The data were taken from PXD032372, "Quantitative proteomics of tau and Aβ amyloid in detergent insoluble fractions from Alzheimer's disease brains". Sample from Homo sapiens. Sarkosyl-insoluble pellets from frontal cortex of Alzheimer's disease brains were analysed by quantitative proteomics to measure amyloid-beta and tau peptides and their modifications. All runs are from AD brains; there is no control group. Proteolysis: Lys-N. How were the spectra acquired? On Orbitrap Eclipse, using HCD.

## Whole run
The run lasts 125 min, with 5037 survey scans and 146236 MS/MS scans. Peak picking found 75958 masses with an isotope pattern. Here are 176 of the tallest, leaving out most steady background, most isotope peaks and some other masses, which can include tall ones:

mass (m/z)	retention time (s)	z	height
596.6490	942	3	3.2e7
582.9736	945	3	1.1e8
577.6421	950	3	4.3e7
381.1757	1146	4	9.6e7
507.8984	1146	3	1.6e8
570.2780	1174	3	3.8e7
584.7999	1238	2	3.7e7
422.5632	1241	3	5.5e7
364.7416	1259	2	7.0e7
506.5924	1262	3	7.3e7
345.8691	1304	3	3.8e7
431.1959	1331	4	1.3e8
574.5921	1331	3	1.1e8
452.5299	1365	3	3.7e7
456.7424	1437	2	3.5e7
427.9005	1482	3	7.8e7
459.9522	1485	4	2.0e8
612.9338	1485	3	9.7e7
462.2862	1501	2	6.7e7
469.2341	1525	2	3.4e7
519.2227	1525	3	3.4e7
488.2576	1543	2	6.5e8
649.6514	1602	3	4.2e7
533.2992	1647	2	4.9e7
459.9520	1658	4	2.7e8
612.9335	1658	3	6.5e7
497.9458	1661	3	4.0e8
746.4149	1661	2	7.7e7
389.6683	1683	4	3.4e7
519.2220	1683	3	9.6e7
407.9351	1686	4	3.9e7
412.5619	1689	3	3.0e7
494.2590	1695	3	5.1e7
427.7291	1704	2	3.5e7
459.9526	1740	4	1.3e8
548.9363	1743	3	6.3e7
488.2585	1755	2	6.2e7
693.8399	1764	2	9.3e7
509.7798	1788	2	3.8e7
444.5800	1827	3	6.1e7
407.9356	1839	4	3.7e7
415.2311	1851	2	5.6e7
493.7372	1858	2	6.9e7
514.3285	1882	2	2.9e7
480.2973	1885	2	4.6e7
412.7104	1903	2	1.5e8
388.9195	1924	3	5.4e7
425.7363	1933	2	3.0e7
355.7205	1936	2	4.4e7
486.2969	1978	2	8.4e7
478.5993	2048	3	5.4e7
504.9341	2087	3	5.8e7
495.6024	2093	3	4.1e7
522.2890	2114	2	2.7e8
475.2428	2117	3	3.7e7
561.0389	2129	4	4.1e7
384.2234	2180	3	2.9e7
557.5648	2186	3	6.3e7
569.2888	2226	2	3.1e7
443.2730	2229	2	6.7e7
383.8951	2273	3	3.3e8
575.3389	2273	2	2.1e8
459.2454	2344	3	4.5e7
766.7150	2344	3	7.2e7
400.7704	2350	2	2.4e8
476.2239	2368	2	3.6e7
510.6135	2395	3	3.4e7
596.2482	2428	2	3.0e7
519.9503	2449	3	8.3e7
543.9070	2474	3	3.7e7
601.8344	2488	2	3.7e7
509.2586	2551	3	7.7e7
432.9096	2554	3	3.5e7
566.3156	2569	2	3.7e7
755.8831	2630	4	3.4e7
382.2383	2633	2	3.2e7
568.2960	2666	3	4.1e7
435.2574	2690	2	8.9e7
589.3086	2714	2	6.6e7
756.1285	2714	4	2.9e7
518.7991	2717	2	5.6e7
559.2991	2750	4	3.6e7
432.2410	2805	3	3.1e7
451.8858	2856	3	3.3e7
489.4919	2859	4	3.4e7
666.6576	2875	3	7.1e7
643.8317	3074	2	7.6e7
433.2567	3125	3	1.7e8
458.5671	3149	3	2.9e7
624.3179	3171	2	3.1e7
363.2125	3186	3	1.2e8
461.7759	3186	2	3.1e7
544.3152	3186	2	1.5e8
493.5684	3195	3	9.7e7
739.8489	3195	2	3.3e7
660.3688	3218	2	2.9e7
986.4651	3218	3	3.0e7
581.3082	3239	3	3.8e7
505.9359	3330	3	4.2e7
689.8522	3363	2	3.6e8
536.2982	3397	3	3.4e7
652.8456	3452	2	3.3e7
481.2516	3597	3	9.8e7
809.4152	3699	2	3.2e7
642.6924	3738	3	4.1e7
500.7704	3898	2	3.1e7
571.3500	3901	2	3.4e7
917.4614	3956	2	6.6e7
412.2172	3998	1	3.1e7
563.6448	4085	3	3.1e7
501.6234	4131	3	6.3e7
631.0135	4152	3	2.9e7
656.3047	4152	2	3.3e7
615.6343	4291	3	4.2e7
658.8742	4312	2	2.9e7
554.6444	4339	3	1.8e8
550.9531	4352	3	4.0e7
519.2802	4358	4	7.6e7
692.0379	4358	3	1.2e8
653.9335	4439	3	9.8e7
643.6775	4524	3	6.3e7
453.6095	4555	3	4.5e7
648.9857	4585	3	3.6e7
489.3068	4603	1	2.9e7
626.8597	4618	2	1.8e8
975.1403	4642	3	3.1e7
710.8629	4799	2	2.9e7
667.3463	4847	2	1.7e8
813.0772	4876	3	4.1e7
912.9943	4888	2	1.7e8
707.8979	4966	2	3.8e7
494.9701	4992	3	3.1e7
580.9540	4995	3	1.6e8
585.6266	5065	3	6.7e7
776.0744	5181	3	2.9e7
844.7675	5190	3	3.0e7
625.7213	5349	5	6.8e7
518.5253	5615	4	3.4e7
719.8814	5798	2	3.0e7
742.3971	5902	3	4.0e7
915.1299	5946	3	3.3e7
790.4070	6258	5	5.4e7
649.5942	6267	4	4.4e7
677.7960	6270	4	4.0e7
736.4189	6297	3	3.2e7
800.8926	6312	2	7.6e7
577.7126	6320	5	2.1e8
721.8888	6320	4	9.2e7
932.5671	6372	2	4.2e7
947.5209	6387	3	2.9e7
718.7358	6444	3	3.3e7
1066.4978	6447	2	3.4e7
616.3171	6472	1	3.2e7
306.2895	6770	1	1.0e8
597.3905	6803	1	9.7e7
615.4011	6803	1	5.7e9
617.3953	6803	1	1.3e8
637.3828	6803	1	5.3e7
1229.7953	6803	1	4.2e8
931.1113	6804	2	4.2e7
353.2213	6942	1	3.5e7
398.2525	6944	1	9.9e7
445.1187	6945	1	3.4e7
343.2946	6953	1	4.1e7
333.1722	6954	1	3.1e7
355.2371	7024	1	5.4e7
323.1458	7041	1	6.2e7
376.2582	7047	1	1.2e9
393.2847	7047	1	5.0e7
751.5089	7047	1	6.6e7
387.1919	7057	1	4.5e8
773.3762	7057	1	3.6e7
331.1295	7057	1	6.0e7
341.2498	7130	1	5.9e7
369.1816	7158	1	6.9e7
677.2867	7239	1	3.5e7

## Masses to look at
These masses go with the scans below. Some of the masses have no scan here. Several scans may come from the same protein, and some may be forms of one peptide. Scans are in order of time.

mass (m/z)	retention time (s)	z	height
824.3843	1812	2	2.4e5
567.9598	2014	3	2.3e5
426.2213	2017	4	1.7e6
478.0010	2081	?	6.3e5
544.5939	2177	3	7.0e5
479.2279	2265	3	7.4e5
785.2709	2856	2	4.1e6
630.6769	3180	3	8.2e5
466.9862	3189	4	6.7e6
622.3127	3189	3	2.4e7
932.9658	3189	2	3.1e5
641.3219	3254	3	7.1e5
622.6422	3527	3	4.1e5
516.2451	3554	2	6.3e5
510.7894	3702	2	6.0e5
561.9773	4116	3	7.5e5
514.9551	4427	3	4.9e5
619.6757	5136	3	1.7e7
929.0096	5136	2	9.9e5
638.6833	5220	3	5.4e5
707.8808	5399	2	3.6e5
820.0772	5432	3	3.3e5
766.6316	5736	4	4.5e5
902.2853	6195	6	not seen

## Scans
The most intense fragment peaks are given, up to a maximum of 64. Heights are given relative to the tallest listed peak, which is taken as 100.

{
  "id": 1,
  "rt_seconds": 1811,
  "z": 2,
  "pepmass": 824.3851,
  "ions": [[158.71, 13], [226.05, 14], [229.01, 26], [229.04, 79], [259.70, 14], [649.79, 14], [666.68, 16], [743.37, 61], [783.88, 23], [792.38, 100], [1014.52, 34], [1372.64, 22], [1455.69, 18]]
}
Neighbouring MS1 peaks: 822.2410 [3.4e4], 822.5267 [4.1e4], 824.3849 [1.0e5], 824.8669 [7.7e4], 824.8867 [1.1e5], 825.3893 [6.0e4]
Likeliest peptide: KM[+15.9949]NEDGLTPEQRVD
Conf.: uncertain
Protein: Visinin-like protein 1 (VSNL1, P62760), if the peptide is right
Interpreted peaks: y6 = 743.37, prec-CH4SO++ = 792.38, y9 = 1014.52, y12 = 1372.64

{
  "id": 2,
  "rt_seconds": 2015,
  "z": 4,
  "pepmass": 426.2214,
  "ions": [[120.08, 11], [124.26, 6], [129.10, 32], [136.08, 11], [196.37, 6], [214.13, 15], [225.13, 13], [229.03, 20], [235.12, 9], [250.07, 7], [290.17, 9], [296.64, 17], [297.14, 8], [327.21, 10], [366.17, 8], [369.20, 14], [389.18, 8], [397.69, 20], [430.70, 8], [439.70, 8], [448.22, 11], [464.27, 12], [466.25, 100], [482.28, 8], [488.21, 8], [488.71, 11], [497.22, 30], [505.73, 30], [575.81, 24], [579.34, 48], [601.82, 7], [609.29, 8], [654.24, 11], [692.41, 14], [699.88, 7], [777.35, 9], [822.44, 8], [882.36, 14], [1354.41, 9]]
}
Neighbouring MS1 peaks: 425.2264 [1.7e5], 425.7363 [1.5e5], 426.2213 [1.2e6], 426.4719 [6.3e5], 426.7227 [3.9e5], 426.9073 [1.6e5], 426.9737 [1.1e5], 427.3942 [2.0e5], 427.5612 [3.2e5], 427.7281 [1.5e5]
Likeliest peptide: KDLHDANTDLIGRHP
Conf.: probable
Protein: Monocarboxylate transporter 1 (SLC16A1, P53985)
Interpreted peaks: int. GR = 214.13, y2-H2O = 235.12, y5++ = 290.17, b5-NH3++ = 296.64, int. IGR = 327.21, int. DLH = 366.17, b7-NH3++ = 389.18, b7++ = 397.69, b8-NH3++ = 439.70, b8++ = 448.22, int. IGRH = 464.27, y4 = 466.25, b9-NH3++ = 497.22, b9++ = 505.73, y5 = 579.34, b5 = 609.29, y6 = 692.41, b7-NH3 = 777.35

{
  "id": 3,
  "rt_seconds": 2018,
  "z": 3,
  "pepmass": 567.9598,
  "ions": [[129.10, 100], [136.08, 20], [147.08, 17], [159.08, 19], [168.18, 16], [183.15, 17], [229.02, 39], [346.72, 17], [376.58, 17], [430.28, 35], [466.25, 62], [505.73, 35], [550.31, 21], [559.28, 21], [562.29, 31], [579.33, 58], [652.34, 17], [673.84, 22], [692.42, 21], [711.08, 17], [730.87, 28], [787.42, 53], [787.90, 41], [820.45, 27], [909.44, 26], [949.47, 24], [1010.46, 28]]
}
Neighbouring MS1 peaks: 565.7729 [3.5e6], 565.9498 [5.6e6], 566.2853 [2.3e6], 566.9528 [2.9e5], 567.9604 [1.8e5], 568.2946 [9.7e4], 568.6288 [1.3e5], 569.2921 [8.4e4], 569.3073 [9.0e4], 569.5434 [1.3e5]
The same neutral mass as scan 2, at another charge and at about the same time. Shared peaks include that scan's b9++, y4, y5 and y6.
Likeliest peptide: KDLHDANTDLIGRHP
Conf.: uncertain
Protein: Monocarboxylate transporter 1 (SLC16A1, P53985), if the peptide is right
Interpreted peaks: y6++ = 346.72, y4 = 466.25, b9++ = 505.73, prec-NH3+++ = 562.29, y5 = 579.33, y6 = 692.42, b9 = 1010.46

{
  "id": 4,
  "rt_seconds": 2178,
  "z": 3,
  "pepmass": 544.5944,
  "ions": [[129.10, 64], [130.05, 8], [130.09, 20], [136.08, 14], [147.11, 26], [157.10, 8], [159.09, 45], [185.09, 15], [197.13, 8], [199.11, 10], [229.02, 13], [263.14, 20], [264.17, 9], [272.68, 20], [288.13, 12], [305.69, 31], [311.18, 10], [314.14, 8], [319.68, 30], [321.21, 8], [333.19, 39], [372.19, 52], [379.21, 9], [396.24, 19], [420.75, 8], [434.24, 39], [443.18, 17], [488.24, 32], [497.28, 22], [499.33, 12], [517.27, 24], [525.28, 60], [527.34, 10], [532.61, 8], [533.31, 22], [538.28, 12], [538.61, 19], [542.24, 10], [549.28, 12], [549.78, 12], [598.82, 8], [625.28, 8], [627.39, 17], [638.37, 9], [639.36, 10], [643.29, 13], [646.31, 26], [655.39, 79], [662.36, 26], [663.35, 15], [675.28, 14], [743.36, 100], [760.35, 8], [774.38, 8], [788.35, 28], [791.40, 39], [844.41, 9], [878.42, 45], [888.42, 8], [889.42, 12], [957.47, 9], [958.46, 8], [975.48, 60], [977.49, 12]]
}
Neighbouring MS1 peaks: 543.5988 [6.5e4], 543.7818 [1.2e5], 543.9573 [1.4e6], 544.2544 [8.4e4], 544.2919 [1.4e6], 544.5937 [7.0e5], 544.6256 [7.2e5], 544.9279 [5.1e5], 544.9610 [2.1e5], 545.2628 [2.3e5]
Likeliest peptide: KMNEDGLTPEQRVD
Conf.: probable
Protein: Visinin-like protein 1 (VSNL1, P62760)
Interpreted peaks: y6++ = 372.19, y4 = 517.27, y5 = 646.31, b6 = 675.28, y6 = 743.36, b7 = 788.35, y7 = 844.41, b8 = 889.42
Apparently also in the isolation window: KRELQPSEEVTWK [z=3] - y1 = 147.11, y2 = 333.19, y3 = 434.24, y4 = 533.31, b5 = 655.39, y7 = 878.42, y8 = 975.48

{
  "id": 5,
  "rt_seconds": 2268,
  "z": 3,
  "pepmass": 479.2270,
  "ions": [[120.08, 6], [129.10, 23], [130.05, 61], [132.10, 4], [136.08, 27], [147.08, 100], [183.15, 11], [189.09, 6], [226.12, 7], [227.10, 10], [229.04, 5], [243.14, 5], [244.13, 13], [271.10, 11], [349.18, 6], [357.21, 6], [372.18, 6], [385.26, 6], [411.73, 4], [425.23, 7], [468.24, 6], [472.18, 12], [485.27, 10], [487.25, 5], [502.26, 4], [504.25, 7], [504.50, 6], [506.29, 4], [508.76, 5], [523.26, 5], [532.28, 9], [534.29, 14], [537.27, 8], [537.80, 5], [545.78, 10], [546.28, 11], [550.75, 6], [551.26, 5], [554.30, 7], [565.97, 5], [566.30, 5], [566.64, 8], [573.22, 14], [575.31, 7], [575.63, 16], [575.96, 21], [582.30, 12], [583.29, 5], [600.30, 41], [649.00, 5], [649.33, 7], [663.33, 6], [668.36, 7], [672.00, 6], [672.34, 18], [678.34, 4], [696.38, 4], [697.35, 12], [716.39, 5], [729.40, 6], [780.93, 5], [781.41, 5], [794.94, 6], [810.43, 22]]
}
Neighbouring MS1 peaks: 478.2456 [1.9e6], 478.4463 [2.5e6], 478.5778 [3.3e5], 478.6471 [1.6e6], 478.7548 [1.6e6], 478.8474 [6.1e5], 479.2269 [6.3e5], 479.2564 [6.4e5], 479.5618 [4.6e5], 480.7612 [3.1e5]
Likeliest peptide: KYELISETGGSHD
Conf.: probable
Protein: Interleukin enhancer-binding factor 3 (ILF3, Q12906) (or a close relative)
Interpreted peaks: imm(Y) = 136.08, y2 = 271.10, y5 = 472.18, b9-H2O++ = 502.26, a4 = 506.29, b4 = 534.29, y6 = 573.22, b11++ = 583.29, b6-H2O = 716.39

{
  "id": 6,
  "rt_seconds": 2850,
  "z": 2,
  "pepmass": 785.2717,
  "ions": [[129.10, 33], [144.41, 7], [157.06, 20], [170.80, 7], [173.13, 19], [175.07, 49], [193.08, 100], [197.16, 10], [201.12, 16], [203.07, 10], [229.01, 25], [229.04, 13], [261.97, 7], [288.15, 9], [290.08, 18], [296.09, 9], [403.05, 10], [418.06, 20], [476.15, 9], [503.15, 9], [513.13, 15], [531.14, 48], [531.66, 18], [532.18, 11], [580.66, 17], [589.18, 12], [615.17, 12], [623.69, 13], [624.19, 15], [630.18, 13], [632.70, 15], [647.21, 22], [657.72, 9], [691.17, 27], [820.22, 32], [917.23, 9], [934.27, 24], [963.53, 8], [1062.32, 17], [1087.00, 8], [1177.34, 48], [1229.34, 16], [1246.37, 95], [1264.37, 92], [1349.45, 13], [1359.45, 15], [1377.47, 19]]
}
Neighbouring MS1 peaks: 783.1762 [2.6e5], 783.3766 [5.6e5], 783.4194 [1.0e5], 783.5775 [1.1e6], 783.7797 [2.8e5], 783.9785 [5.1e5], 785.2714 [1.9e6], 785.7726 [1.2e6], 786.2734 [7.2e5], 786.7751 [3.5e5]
Likeliest peptide: unidentified

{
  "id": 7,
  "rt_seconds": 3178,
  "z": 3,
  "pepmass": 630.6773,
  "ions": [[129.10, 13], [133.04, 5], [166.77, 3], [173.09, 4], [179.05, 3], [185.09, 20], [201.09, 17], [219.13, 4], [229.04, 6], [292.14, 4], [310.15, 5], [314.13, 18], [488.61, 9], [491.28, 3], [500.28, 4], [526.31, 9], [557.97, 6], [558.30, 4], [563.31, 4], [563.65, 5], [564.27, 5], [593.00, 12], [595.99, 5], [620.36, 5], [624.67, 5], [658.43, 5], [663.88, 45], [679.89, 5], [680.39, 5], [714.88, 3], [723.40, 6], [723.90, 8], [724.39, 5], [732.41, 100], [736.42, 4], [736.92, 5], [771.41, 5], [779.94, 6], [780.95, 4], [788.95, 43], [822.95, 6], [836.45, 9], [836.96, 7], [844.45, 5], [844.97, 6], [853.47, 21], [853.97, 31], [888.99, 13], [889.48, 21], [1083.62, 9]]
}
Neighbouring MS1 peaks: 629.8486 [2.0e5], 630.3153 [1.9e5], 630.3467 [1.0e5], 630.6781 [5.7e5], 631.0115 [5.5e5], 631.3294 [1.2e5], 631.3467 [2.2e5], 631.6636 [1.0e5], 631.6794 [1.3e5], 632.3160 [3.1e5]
Likeliest peptide: [+42.0106]-AAEIHSRPQSSRPVLLS
Conf.: secure
Protein: WD repeat and FYVE domain-containing protein 1 (WDFY1, Q8IWB7)
Interpreted peaks: int. AE-CO = 173.09, b2 = 185.09, int. AE = 201.09, y2 = 219.13, b3 = 314.13, y14+++ = 526.31, b5 = 564.27, y16+++ = 593.00, y11++ = 620.36, prec-H2O+++ = 624.67, y12++ = 663.88, y13-H2O++ = 723.40, y13-NH3++ = 723.90, y13++ = 732.41, y14-H2O++ = 779.94, y14++ = 788.95, b15++ = 836.45, y15++ = 853.47, y15++ M+1 = 853.97, y16++ = 888.99, y16++ M+1 = 889.48, y10 = 1083.62

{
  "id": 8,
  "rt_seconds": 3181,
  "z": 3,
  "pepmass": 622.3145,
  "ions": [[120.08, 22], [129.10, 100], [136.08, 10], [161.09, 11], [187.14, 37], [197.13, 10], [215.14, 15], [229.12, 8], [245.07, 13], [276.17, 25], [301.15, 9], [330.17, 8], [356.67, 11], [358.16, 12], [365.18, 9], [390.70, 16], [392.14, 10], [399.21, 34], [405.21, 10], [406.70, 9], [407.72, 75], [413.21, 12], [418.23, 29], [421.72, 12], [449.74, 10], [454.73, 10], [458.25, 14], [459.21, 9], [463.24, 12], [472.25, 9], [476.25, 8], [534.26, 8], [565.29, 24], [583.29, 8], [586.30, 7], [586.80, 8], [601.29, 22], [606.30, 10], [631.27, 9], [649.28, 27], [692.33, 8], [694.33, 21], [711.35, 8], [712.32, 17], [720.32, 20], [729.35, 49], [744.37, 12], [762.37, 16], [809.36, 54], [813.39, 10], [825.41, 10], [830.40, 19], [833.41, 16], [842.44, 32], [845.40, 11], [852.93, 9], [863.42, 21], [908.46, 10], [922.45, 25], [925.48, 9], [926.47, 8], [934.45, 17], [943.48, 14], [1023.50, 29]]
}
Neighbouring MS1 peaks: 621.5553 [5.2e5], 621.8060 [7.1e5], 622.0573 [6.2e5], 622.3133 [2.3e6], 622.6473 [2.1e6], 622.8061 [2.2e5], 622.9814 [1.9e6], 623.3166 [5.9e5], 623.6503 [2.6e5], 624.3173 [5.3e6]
Likeliest peptide: KNKDDQITLDEFKEAA
Conf.: secure
Protein: Visinin-like protein 1 (VSNL1, P62760)
Interpreted peaks: imm(F) = 120.08, y2 = 161.09, int. IT-CO = 187.14, int. IT-H2O = 197.13, int. IT = 215.14, int. LD = 229.12, int. DE = 245.07, int. FK = 276.17, b5++ = 301.15, int. TLD = 330.17, b6-NH3++ = 356.67, int. LDE = 358.16, b6++ = 365.18, int. DEF = 392.14, int. EFK = 405.21, b7-NH3++ = 413.21, y4 = 418.23, b7++ = 421.72, b8-H2O++ = 463.24, b8++ = 472.25, int. FKEA = 476.25, y5 = 565.29, b5-H2O = 583.29, b10++ = 586.30, b10++ M+1 = 586.80, b5 = 601.29, y6 = 694.33, b6-H2O = 711.35, b6-NH3 = 712.32, b6 = 729.35, y7 = 809.36, b7-NH3 = 825.41, b7 = 842.44, b14++ = 852.93, y8 = 922.45, b8-H2O = 925.48, b8-NH3 = 926.47, b8 = 943.48, y9 = 1023.50

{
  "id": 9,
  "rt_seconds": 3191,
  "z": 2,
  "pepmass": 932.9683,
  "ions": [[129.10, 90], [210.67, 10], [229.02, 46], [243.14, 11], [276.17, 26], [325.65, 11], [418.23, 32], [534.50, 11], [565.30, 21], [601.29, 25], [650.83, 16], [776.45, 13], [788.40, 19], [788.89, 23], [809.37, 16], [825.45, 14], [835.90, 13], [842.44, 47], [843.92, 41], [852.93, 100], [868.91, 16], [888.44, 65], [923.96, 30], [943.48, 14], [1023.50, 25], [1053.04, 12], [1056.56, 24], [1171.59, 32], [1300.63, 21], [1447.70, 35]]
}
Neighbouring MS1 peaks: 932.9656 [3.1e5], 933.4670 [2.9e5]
Same neutral mass as scan 8, at another charge and at about the same time. Recurring here: scan 8's b5, b7, b8, b14++, y4, y5, y7 and y9.
Likeliest peptide: KNKDDQITLDEFKEAA
Conf.: secure
Protein: Visinin-like protein 1 (VSNL1, P62760)
Interpreted peaks: b2 = 243.14, int. FK = 276.17, y4 = 418.23, y5 = 565.30, b5 = 601.29, b11++ = 650.83, b13++ = 788.40, b13++ M+1 = 788.89, y7 = 809.37, b7 = 842.44, b14-H2O++ = 843.92, b14++ = 852.93, y15++ = 868.91, b15++ = 888.44, prec-H2O++ = 923.96, b8 = 943.48, y9 = 1023.50, b9 = 1056.56, b10 = 1171.59, b11 = 1300.63, b12 = 1447.70

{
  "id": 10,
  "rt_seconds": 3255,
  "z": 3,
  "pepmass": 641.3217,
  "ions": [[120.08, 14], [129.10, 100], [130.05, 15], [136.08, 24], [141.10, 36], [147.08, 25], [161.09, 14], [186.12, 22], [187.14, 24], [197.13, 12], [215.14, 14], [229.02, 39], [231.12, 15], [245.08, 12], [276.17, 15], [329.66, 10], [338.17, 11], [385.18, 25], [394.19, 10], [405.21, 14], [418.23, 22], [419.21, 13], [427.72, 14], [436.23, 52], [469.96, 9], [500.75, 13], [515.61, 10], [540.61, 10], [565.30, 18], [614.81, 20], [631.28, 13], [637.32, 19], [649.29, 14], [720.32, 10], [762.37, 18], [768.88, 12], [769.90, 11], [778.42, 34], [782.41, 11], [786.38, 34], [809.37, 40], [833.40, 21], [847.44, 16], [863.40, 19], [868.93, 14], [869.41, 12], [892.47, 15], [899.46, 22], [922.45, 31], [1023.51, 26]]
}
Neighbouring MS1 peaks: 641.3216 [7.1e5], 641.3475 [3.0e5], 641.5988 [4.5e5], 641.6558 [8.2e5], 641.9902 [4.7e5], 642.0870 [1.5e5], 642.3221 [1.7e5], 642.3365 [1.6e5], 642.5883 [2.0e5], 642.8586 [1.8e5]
Likeliest peptide: [+57.0215]-KNKDDQITLDEFKEAA
Conf.: outside chance
Lower-ranked matches: KNKD[+57.0215]DQITLDEFKEAA (outside chance); KNKDD[+57.0215]QITLDEFKEAA (outside chance); KNK[+57.0215]DDQITLDEFKEAA (outside chance)
Protein: Visinin-like protein 1 (VSNL1, P62760), if the peptide is right
Interpreted peaks (best match): imm(F) = 120.08, y2 = 161.09, b1 = 186.12, b5++ = 329.66, b6-NH3++ = 385.18, int. EFK = 405.21, y4 = 418.23, b8++ = 500.75, y5 = 565.30, b10++ = 614.81, b6 = 786.38, y7 = 809.37, y15++ = 868.93, b7 = 899.46, y8 = 922.45, y9 = 1023.51

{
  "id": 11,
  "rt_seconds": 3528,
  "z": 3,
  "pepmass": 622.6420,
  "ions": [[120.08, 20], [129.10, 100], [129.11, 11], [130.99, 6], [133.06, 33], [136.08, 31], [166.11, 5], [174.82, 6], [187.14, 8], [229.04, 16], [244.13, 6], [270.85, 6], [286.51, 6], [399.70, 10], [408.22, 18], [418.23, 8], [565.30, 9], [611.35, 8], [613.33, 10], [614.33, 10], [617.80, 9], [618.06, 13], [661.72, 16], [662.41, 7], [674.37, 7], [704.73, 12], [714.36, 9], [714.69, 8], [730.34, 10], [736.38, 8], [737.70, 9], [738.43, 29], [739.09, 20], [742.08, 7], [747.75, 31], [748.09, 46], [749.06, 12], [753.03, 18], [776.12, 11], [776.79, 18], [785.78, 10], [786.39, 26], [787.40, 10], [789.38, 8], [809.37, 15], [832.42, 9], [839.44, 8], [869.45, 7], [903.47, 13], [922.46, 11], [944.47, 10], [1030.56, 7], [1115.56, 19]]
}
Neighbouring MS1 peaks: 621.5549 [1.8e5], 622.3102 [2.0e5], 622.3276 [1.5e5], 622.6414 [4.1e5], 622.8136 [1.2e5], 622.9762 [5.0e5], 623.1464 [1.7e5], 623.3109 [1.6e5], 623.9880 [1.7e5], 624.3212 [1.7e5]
Relative to scan 9, the neutral mass is about 0.98 Da heavier. The peaks in common include that scan's y4, y5 and y7. Shifted by that mass: scan 9's b2 to 244.13, b8 to 944.47.
Likeliest peptide: KN[+0.9840]KDDQITLDEFKEAA
Conf.: favoured
Lower-ranked matches: KNKDDQ[+0.9840]ITLDEFKEAA (outside chance)
Protein: Visinin-like protein 1 (VSNL1, P62760)
Interpreted peaks (best match): imm(F) = 120.08, b2 = 244.13, y4 = 418.23, y5 = 565.30, b6 = 730.34, y7 = 809.37, y8 = 922.46, b8 = 944.47

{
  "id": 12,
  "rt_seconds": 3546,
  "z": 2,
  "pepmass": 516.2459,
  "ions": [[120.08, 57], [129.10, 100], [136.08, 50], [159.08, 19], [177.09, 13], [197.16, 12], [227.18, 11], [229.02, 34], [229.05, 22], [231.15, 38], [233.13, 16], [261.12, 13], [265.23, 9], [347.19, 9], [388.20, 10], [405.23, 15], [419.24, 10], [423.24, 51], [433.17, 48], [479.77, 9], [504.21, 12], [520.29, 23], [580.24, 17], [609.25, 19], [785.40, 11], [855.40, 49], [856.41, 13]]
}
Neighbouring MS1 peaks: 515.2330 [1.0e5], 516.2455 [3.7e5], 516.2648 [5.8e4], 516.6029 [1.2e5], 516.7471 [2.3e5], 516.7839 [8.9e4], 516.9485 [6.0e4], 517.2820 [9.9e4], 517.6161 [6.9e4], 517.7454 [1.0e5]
Likeliest peptide: KFFPYGDAS
Conf.: probable
Protein: Visinin-like protein 1 (VSNL1, P62760) (or a close relative)
Interpreted peaks: imm(F) = 120.08, imm(Y) = 136.08, y2-H2O = 159.08, y2 = 177.09, int. PY-CO = 233.13, int. PY = 261.12, b3-H2O = 405.23, b3 = 423.24, int. PYGD = 433.17, int. PYGDA = 504.21, b4 = 520.29, y6 = 609.25, b7 = 855.40

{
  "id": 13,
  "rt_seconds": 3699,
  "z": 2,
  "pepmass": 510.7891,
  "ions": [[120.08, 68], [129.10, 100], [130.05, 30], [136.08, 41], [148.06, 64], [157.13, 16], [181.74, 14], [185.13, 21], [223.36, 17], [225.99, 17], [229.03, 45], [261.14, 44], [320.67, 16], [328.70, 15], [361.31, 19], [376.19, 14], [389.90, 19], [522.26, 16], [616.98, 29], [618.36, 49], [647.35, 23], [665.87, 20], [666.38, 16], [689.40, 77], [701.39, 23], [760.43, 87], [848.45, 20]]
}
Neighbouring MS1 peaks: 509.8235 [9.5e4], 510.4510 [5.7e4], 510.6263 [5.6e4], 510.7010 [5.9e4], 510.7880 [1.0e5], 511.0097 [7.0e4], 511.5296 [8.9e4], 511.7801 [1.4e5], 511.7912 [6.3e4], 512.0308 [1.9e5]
Likeliest peptide: KAYAALAALE
Conf.: probable
Protein: Interleukin enhancer-binding factor 3 (ILF3, Q12906)
Interpreted peaks: y1-H2O = 130.05, imm(Y) = 136.08, y1 = 148.06, int. AL-CO = 157.13, int. AL = 185.13, y2 = 261.14, b6 = 618.36, b7 = 689.40, b8 = 760.43

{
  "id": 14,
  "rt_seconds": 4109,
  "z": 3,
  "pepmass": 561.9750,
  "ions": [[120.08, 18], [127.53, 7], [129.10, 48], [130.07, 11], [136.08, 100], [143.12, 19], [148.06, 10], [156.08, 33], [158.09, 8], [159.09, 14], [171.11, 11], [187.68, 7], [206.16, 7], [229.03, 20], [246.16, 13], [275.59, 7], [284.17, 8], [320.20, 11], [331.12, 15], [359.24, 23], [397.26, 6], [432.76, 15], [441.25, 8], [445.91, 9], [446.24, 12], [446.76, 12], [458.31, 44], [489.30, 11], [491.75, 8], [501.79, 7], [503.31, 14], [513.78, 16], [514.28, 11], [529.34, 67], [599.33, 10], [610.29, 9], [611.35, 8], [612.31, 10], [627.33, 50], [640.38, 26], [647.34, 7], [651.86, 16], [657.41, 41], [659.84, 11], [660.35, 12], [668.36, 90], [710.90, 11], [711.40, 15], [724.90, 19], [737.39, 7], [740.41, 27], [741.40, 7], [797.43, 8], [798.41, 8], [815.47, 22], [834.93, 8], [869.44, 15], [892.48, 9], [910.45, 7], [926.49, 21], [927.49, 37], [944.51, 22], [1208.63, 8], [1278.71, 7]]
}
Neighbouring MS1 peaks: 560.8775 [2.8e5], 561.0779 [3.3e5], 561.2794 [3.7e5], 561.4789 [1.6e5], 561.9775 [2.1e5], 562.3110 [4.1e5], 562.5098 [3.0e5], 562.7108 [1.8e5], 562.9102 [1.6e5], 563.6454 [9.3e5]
Likeliest peptide: KPTNWIEGTQAVLRA
Conf.: secure
Protein: Nectin-1 (NECTIN1, Q15223)
Interpreted peaks: imm(W) = 159.09, y2 = 246.16, y3 = 359.24, b4 = 441.25, y4 = 458.31, y5 = 529.34, a5 = 599.33, b5-NH3 = 610.29, int. PTNWI = 612.31, b5 = 627.33, y6-NH3 = 640.38, y6 = 657.41, b6 = 740.41, y8 = 815.47, b7 = 869.44, b8 = 926.49, y9-NH3 = 927.49, y9 = 944.51

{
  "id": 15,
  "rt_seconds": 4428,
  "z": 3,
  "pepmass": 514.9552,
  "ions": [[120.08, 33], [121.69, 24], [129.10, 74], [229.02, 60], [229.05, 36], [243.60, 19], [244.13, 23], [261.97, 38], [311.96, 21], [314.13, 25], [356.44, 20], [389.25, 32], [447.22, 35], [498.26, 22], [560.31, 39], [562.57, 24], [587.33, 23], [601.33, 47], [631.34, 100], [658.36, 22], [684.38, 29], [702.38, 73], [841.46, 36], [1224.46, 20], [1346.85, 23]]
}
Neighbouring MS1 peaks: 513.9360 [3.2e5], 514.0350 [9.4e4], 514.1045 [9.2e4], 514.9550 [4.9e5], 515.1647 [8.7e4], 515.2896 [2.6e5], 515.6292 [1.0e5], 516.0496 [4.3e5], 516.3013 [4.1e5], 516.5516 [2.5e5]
Likeliest peptide: KLFPDTPLALDANK
Conf.: probable
Protein: Interleukin enhancer-binding factor 3 (ILF3, Q12906)
Interpreted peaks: imm(F) = 120.08, y1-H2O = 129.10, int. PDT = 314.13, y4 = 447.22, b5 = 601.33, y6 = 631.34, b6-H2O = 684.38, b6 = 702.38

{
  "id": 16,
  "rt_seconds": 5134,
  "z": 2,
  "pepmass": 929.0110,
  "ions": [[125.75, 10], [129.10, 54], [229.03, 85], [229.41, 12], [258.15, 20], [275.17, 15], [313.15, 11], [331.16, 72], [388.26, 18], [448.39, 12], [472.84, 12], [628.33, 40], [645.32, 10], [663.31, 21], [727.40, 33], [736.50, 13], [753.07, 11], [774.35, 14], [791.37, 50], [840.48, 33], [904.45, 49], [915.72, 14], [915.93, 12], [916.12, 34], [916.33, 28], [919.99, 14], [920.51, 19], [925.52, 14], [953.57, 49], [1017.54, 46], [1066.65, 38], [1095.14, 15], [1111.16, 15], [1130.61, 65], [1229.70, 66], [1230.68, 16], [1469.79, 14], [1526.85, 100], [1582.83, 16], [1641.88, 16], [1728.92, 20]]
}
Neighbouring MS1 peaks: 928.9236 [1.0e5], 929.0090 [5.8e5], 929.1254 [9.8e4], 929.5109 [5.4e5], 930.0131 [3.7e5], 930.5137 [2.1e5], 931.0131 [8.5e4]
Likeliest peptide: KSDPSIVLLLQC[+57.0215]DIQK
Conf.: secure
Protein: Visinin-like protein 1 (VSNL1, P62760)
Interpreted peaks: y1-H2O = 129.10, y2-NH3 = 258.15, y2 = 275.17, b3-H2O = 313.15, b3 = 331.16, y3 = 388.26, b6 = 628.33, y5 = 663.31, b7 = 727.40, y6-NH3 = 774.35, y6 = 791.37, b8 = 840.48, y7 = 904.45, prec-H2O++ = 919.99, prec-NH3++ = 920.51, b9 = 953.57, y8 = 1017.54, b10 = 1066.65, y9 = 1130.61, y10 = 1229.70, b13 = 1469.79, y13 = 1526.85, b14 = 1582.83, y14 = 1641.88, y15 = 1728.92

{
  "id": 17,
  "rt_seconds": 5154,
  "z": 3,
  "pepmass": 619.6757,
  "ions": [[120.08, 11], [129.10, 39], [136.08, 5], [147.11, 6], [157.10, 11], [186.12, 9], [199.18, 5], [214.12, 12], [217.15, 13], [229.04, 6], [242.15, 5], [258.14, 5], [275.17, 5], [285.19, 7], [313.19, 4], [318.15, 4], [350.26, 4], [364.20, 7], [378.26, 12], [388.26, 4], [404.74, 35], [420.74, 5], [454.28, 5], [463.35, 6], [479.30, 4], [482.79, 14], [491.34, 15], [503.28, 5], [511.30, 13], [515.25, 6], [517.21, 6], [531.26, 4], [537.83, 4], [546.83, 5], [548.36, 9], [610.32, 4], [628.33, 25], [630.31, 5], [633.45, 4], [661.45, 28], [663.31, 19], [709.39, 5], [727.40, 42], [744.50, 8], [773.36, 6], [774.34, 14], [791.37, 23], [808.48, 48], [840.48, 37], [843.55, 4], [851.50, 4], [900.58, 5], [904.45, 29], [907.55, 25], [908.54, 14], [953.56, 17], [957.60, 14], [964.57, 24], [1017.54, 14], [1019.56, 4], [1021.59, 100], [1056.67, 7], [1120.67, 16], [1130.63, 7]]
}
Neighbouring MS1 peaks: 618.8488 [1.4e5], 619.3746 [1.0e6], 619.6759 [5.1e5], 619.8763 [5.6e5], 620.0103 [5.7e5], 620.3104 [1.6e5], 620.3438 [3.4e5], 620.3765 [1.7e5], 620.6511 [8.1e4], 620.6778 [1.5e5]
The same neutral mass as scan 16, at another charge and at about the same time. Recurring here: that scan's b9, y2, y3, y5, y6, y7, y8 and y9.
Likeliest peptide: KSDPSIVLLLQC[+57.0215]DIQK
Conf.: secure
Protein: Visinin-like protein 1 (VSNL1, P62760)
Interpreted peaks: y1-H2O = 129.10, y1 = 147.11, y2-NH3 = 258.14, y2 = 275.17, b7++ = 364.20, y3 = 388.26, b8++ = 420.74, y4 = 503.28, b5 = 515.25, int. LQC[+57.0215]D = 517.21, b6-H2O = 610.32, b6 = 628.33, y5 = 663.31, b7-H2O = 709.39, b7 = 727.40, y6-H2O = 773.36, y6-NH3 = 774.34, y6 = 791.37, b8 = 840.48, y7 = 904.45, b9 = 953.56, y8 = 1017.54, y9 = 1130.63

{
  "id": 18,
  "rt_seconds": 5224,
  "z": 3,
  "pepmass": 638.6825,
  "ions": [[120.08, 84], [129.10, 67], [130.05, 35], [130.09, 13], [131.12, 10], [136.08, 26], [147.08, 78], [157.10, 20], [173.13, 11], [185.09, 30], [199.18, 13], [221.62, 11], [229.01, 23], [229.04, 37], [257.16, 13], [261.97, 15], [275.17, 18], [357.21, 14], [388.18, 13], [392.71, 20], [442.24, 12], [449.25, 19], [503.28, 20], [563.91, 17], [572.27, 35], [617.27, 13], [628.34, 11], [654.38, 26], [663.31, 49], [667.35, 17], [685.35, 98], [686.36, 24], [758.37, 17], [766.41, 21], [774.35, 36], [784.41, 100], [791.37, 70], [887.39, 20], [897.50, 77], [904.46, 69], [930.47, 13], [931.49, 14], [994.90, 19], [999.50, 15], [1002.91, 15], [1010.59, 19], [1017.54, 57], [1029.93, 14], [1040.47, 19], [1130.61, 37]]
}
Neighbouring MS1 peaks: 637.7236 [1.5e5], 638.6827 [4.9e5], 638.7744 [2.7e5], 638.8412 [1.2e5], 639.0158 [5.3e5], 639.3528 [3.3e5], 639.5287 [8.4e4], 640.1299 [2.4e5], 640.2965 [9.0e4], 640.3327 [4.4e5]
Likeliest peptide: KSD[+57.0215]PSIVLLLQC[+57.0215]DIQK
Conf.: uncertain
Lower-ranked matches: [+57.0215]-KSDPSIVLLLQC[+57.0215]DIQK (outside chance); K[+57.0215]SDPSIVLLLQC[+57.0215]DIQK (outside chance)
Protein: Visinin-like protein 1 (VSNL1, P62760), if the peptide is right
Interpreted peaks (best match): y1-H2O = 129.10, y1-NH3 = 130.09, int. PS-CO = 157.10, int. PS = 185.09, y2-H2O = 257.16, y2 = 275.17, b3 = 388.18, b7++ = 392.71, b8++ = 449.25, y4 = 503.28, b5 = 572.27, y5 = 663.31, b6-H2O = 667.35, b6 = 685.35, b7-H2O = 766.41, y6-NH3 = 774.35, b7 = 784.41, y6 = 791.37, b8 = 897.50, y7 = 904.46, b9 = 1010.59, y8 = 1017.54, y9 = 1130.61

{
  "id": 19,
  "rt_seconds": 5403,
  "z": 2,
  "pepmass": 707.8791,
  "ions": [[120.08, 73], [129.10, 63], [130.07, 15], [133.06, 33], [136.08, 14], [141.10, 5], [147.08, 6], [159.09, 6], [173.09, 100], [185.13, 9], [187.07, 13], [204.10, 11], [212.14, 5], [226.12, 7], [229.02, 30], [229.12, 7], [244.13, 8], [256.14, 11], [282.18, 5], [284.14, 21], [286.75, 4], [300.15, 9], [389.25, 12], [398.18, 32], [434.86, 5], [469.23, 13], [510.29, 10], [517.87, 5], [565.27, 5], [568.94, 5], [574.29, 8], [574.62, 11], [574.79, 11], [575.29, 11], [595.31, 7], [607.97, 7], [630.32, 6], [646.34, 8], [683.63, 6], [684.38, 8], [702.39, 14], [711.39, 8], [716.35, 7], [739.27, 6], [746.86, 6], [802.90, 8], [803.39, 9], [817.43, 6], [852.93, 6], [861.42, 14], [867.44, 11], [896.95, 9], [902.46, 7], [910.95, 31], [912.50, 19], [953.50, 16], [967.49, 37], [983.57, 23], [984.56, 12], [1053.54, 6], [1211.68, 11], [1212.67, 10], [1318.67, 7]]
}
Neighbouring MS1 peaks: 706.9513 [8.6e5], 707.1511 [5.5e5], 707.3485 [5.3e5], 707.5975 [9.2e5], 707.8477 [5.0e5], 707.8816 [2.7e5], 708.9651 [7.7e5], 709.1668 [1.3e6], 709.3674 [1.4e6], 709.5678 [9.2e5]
Likeliest peptide: KLFPDTPLALDAN
Conf.: secure
Protein: Interleukin enhancer-binding factor 3 (ILF3, Q12906)
Interpreted peaks: imm(F) = 120.08, y1 = 133.06, y2-NH3 = 187.07, y2 = 204.10, int. PLA = 282.18, int. ALD = 300.15, b3 = 389.25, int. PLALD = 510.29, int. PDTPLA = 595.31, b6-H2O = 684.38, b6 = 702.39, b8 = 912.50, b9 = 983.57, b11 = 1211.68

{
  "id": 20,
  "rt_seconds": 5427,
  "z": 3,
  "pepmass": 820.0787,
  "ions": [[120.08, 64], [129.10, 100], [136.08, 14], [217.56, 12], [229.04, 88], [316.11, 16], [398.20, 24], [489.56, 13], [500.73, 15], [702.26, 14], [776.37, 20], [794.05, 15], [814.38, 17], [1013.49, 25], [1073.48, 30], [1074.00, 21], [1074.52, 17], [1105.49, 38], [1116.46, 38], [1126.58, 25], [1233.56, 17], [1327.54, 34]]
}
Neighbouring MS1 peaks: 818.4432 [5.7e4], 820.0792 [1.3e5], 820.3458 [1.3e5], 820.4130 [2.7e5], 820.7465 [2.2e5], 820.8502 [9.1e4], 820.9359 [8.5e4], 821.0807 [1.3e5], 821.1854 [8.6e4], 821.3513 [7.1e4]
Likeliest peptide: KLAPEVMEDLVKSTEFNEHEL
Conf.: probable
Protein: Visinin-like protein 1 (VSNL1, P62760)
Interpreted peaks: imm(F) = 120.08, y3 = 398.20, y8-H2O++ = 500.73, prec-NH3+++ = 814.38, b9 = 1013.49, y18++ = 1073.48, y9 = 1105.49, b10 = 1126.58, y10 = 1233.56

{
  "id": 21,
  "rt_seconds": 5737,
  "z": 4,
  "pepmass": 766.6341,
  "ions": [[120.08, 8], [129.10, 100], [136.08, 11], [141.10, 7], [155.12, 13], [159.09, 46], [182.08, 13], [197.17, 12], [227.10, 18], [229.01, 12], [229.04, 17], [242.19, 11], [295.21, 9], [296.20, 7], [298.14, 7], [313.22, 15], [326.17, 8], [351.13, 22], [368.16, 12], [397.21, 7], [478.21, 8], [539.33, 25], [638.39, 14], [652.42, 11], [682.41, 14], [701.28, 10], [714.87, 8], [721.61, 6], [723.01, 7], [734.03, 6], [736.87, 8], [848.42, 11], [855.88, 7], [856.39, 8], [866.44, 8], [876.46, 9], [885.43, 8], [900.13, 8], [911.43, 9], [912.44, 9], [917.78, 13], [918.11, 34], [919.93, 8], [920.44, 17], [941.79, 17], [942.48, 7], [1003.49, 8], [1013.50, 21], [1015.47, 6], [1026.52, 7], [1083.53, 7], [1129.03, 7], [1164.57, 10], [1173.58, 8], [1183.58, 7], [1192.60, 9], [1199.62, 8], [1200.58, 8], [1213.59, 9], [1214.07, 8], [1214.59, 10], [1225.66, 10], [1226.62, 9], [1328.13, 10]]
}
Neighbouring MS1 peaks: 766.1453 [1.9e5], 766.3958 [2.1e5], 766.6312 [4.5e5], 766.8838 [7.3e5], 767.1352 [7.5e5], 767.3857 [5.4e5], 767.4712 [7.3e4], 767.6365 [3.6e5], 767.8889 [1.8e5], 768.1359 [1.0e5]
Likeliest peptide: KLAPEVMEDLVKSTEFNEHELKQWY
Conf.: secure
Protein: Visinin-like protein 1 (VSNL1, P62760)
Interpreted peaks: imm(F) = 120.08, imm(Y) = 136.08, imm(W) = 159.09, y1 = 182.08, b2 = 242.19, b3-H2O = 295.21, b3-NH3 = 296.20, int. APE = 298.14, b3 = 313.22, int. PEV = 326.17, y2 = 368.16, y3-H2O = 478.21, b5 = 539.33, b6 = 638.39, y6-H2O = 848.42, y13++ = 855.88, y13++ M+1 = 856.39, y6 = 866.44, y21+++ = 885.43, y14-NH3++ = 911.43, y22+++ = 917.78, y22+++ M+1 = 918.11, y14++ = 919.93, y7 = 1003.49, b9 = 1013.50, y17++ = 1083.53, y19++ = 1213.59, b11 = 1225.66

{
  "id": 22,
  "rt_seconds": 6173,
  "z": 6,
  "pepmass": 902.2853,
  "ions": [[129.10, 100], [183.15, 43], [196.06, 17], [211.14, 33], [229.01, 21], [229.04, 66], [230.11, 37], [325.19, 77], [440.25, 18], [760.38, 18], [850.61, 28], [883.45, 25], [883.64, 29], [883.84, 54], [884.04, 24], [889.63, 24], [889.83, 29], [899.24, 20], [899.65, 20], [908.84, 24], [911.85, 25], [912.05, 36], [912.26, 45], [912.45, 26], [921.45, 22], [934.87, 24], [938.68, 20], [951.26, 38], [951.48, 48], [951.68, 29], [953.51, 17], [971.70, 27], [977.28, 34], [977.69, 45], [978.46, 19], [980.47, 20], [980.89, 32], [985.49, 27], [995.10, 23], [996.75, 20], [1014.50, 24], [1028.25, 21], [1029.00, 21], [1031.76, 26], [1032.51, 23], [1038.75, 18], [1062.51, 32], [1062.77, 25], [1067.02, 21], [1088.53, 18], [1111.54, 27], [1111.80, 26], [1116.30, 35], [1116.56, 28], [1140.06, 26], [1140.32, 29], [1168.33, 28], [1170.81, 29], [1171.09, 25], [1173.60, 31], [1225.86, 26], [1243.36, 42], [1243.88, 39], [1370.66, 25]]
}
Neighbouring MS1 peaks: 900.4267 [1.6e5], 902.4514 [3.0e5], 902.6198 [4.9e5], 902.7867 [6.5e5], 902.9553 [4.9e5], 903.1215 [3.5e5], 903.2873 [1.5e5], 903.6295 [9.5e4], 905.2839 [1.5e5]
Likeliest peptide: unidentified

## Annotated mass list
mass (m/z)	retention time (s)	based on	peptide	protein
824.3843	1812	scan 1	KM[+15.9949]NEDGLTPEQRVD (uncertain)	VSNL1, if the peptide is right
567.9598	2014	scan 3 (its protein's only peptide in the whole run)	KDLHDANTDLIGRHP (uncertain)	SLC16A1, if the peptide is right (rests on one peptide)
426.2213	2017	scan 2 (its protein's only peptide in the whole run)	KDLHDANTDLIGRHP	SLC16A1 (rests on one peptide)
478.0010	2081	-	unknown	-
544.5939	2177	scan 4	KMNEDGLTPEQRVD	VSNL1
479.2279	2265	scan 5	KYELISETGGSHD	ILF3 (or a close relative)
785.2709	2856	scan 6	unknown	-
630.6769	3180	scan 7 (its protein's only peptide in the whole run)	[+42.0106]-AAEIHSRPQSSRPVLLS	WDFY1 (rests on one peptide)
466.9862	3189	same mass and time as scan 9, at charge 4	KNKDDQITLDEFKEAA	VSNL1
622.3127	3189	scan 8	KNKDDQITLDEFKEAA	VSNL1
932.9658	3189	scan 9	KNKDDQITLDEFKEAA	VSNL1
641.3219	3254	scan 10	[+57.0215]-KNKDDQITLDEFKEAA (only a guess)	VSNL1, if the peptide is right
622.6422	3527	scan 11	KN[+0.9840]KDDQITLDEFKEAA (site uncertain)	VSNL1
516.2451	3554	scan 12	KFFPYGDAS	VSNL1 (or a close relative)
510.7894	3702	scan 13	KAYAALAALE	ILF3
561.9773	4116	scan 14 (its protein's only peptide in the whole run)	KPTNWIEGTQAVLRA	NECTIN1 (rests on one peptide)
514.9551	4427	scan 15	KLFPDTPLALDANK	ILF3
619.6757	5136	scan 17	KSDPSIVLLLQC[+57.0215]DIQK	VSNL1
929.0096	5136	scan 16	KSDPSIVLLLQC[+57.0215]DIQK	VSNL1
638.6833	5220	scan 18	KSD[+57.0215]PSIVLLLQC[+57.0215]DIQK (only a guess)	VSNL1, if the peptide is right
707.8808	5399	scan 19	KLFPDTPLALDAN	ILF3
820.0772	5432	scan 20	KLAPEVMEDLVKSTEFNEHEL	VSNL1
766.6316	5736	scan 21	KLAPEVMEDLVKSTEFNEHELKQWY	VSNL1
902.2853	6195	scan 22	unknown	-

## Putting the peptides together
- Scans 4, 8, 9, 11, 12, 16, 17, 20 and 21: 6 peptides of Visinin-like protein 1 (VSNL1, P62760). These scans cover residues 7-31, 54-62, 139-152 and 160-191 of its 191 residues. 1 of the peptides could also come from a close relative. Scans 1, 10 and 18 may belong here too.
- Scans 5, 13, 15 and 19: 4 peptides of Interleukin enhancer-binding factor 3 (ILF3, Q12906). These scans cover residues 540-552 and 577-600 of its 894 residues. 1 of the peptides could also come from a close relative.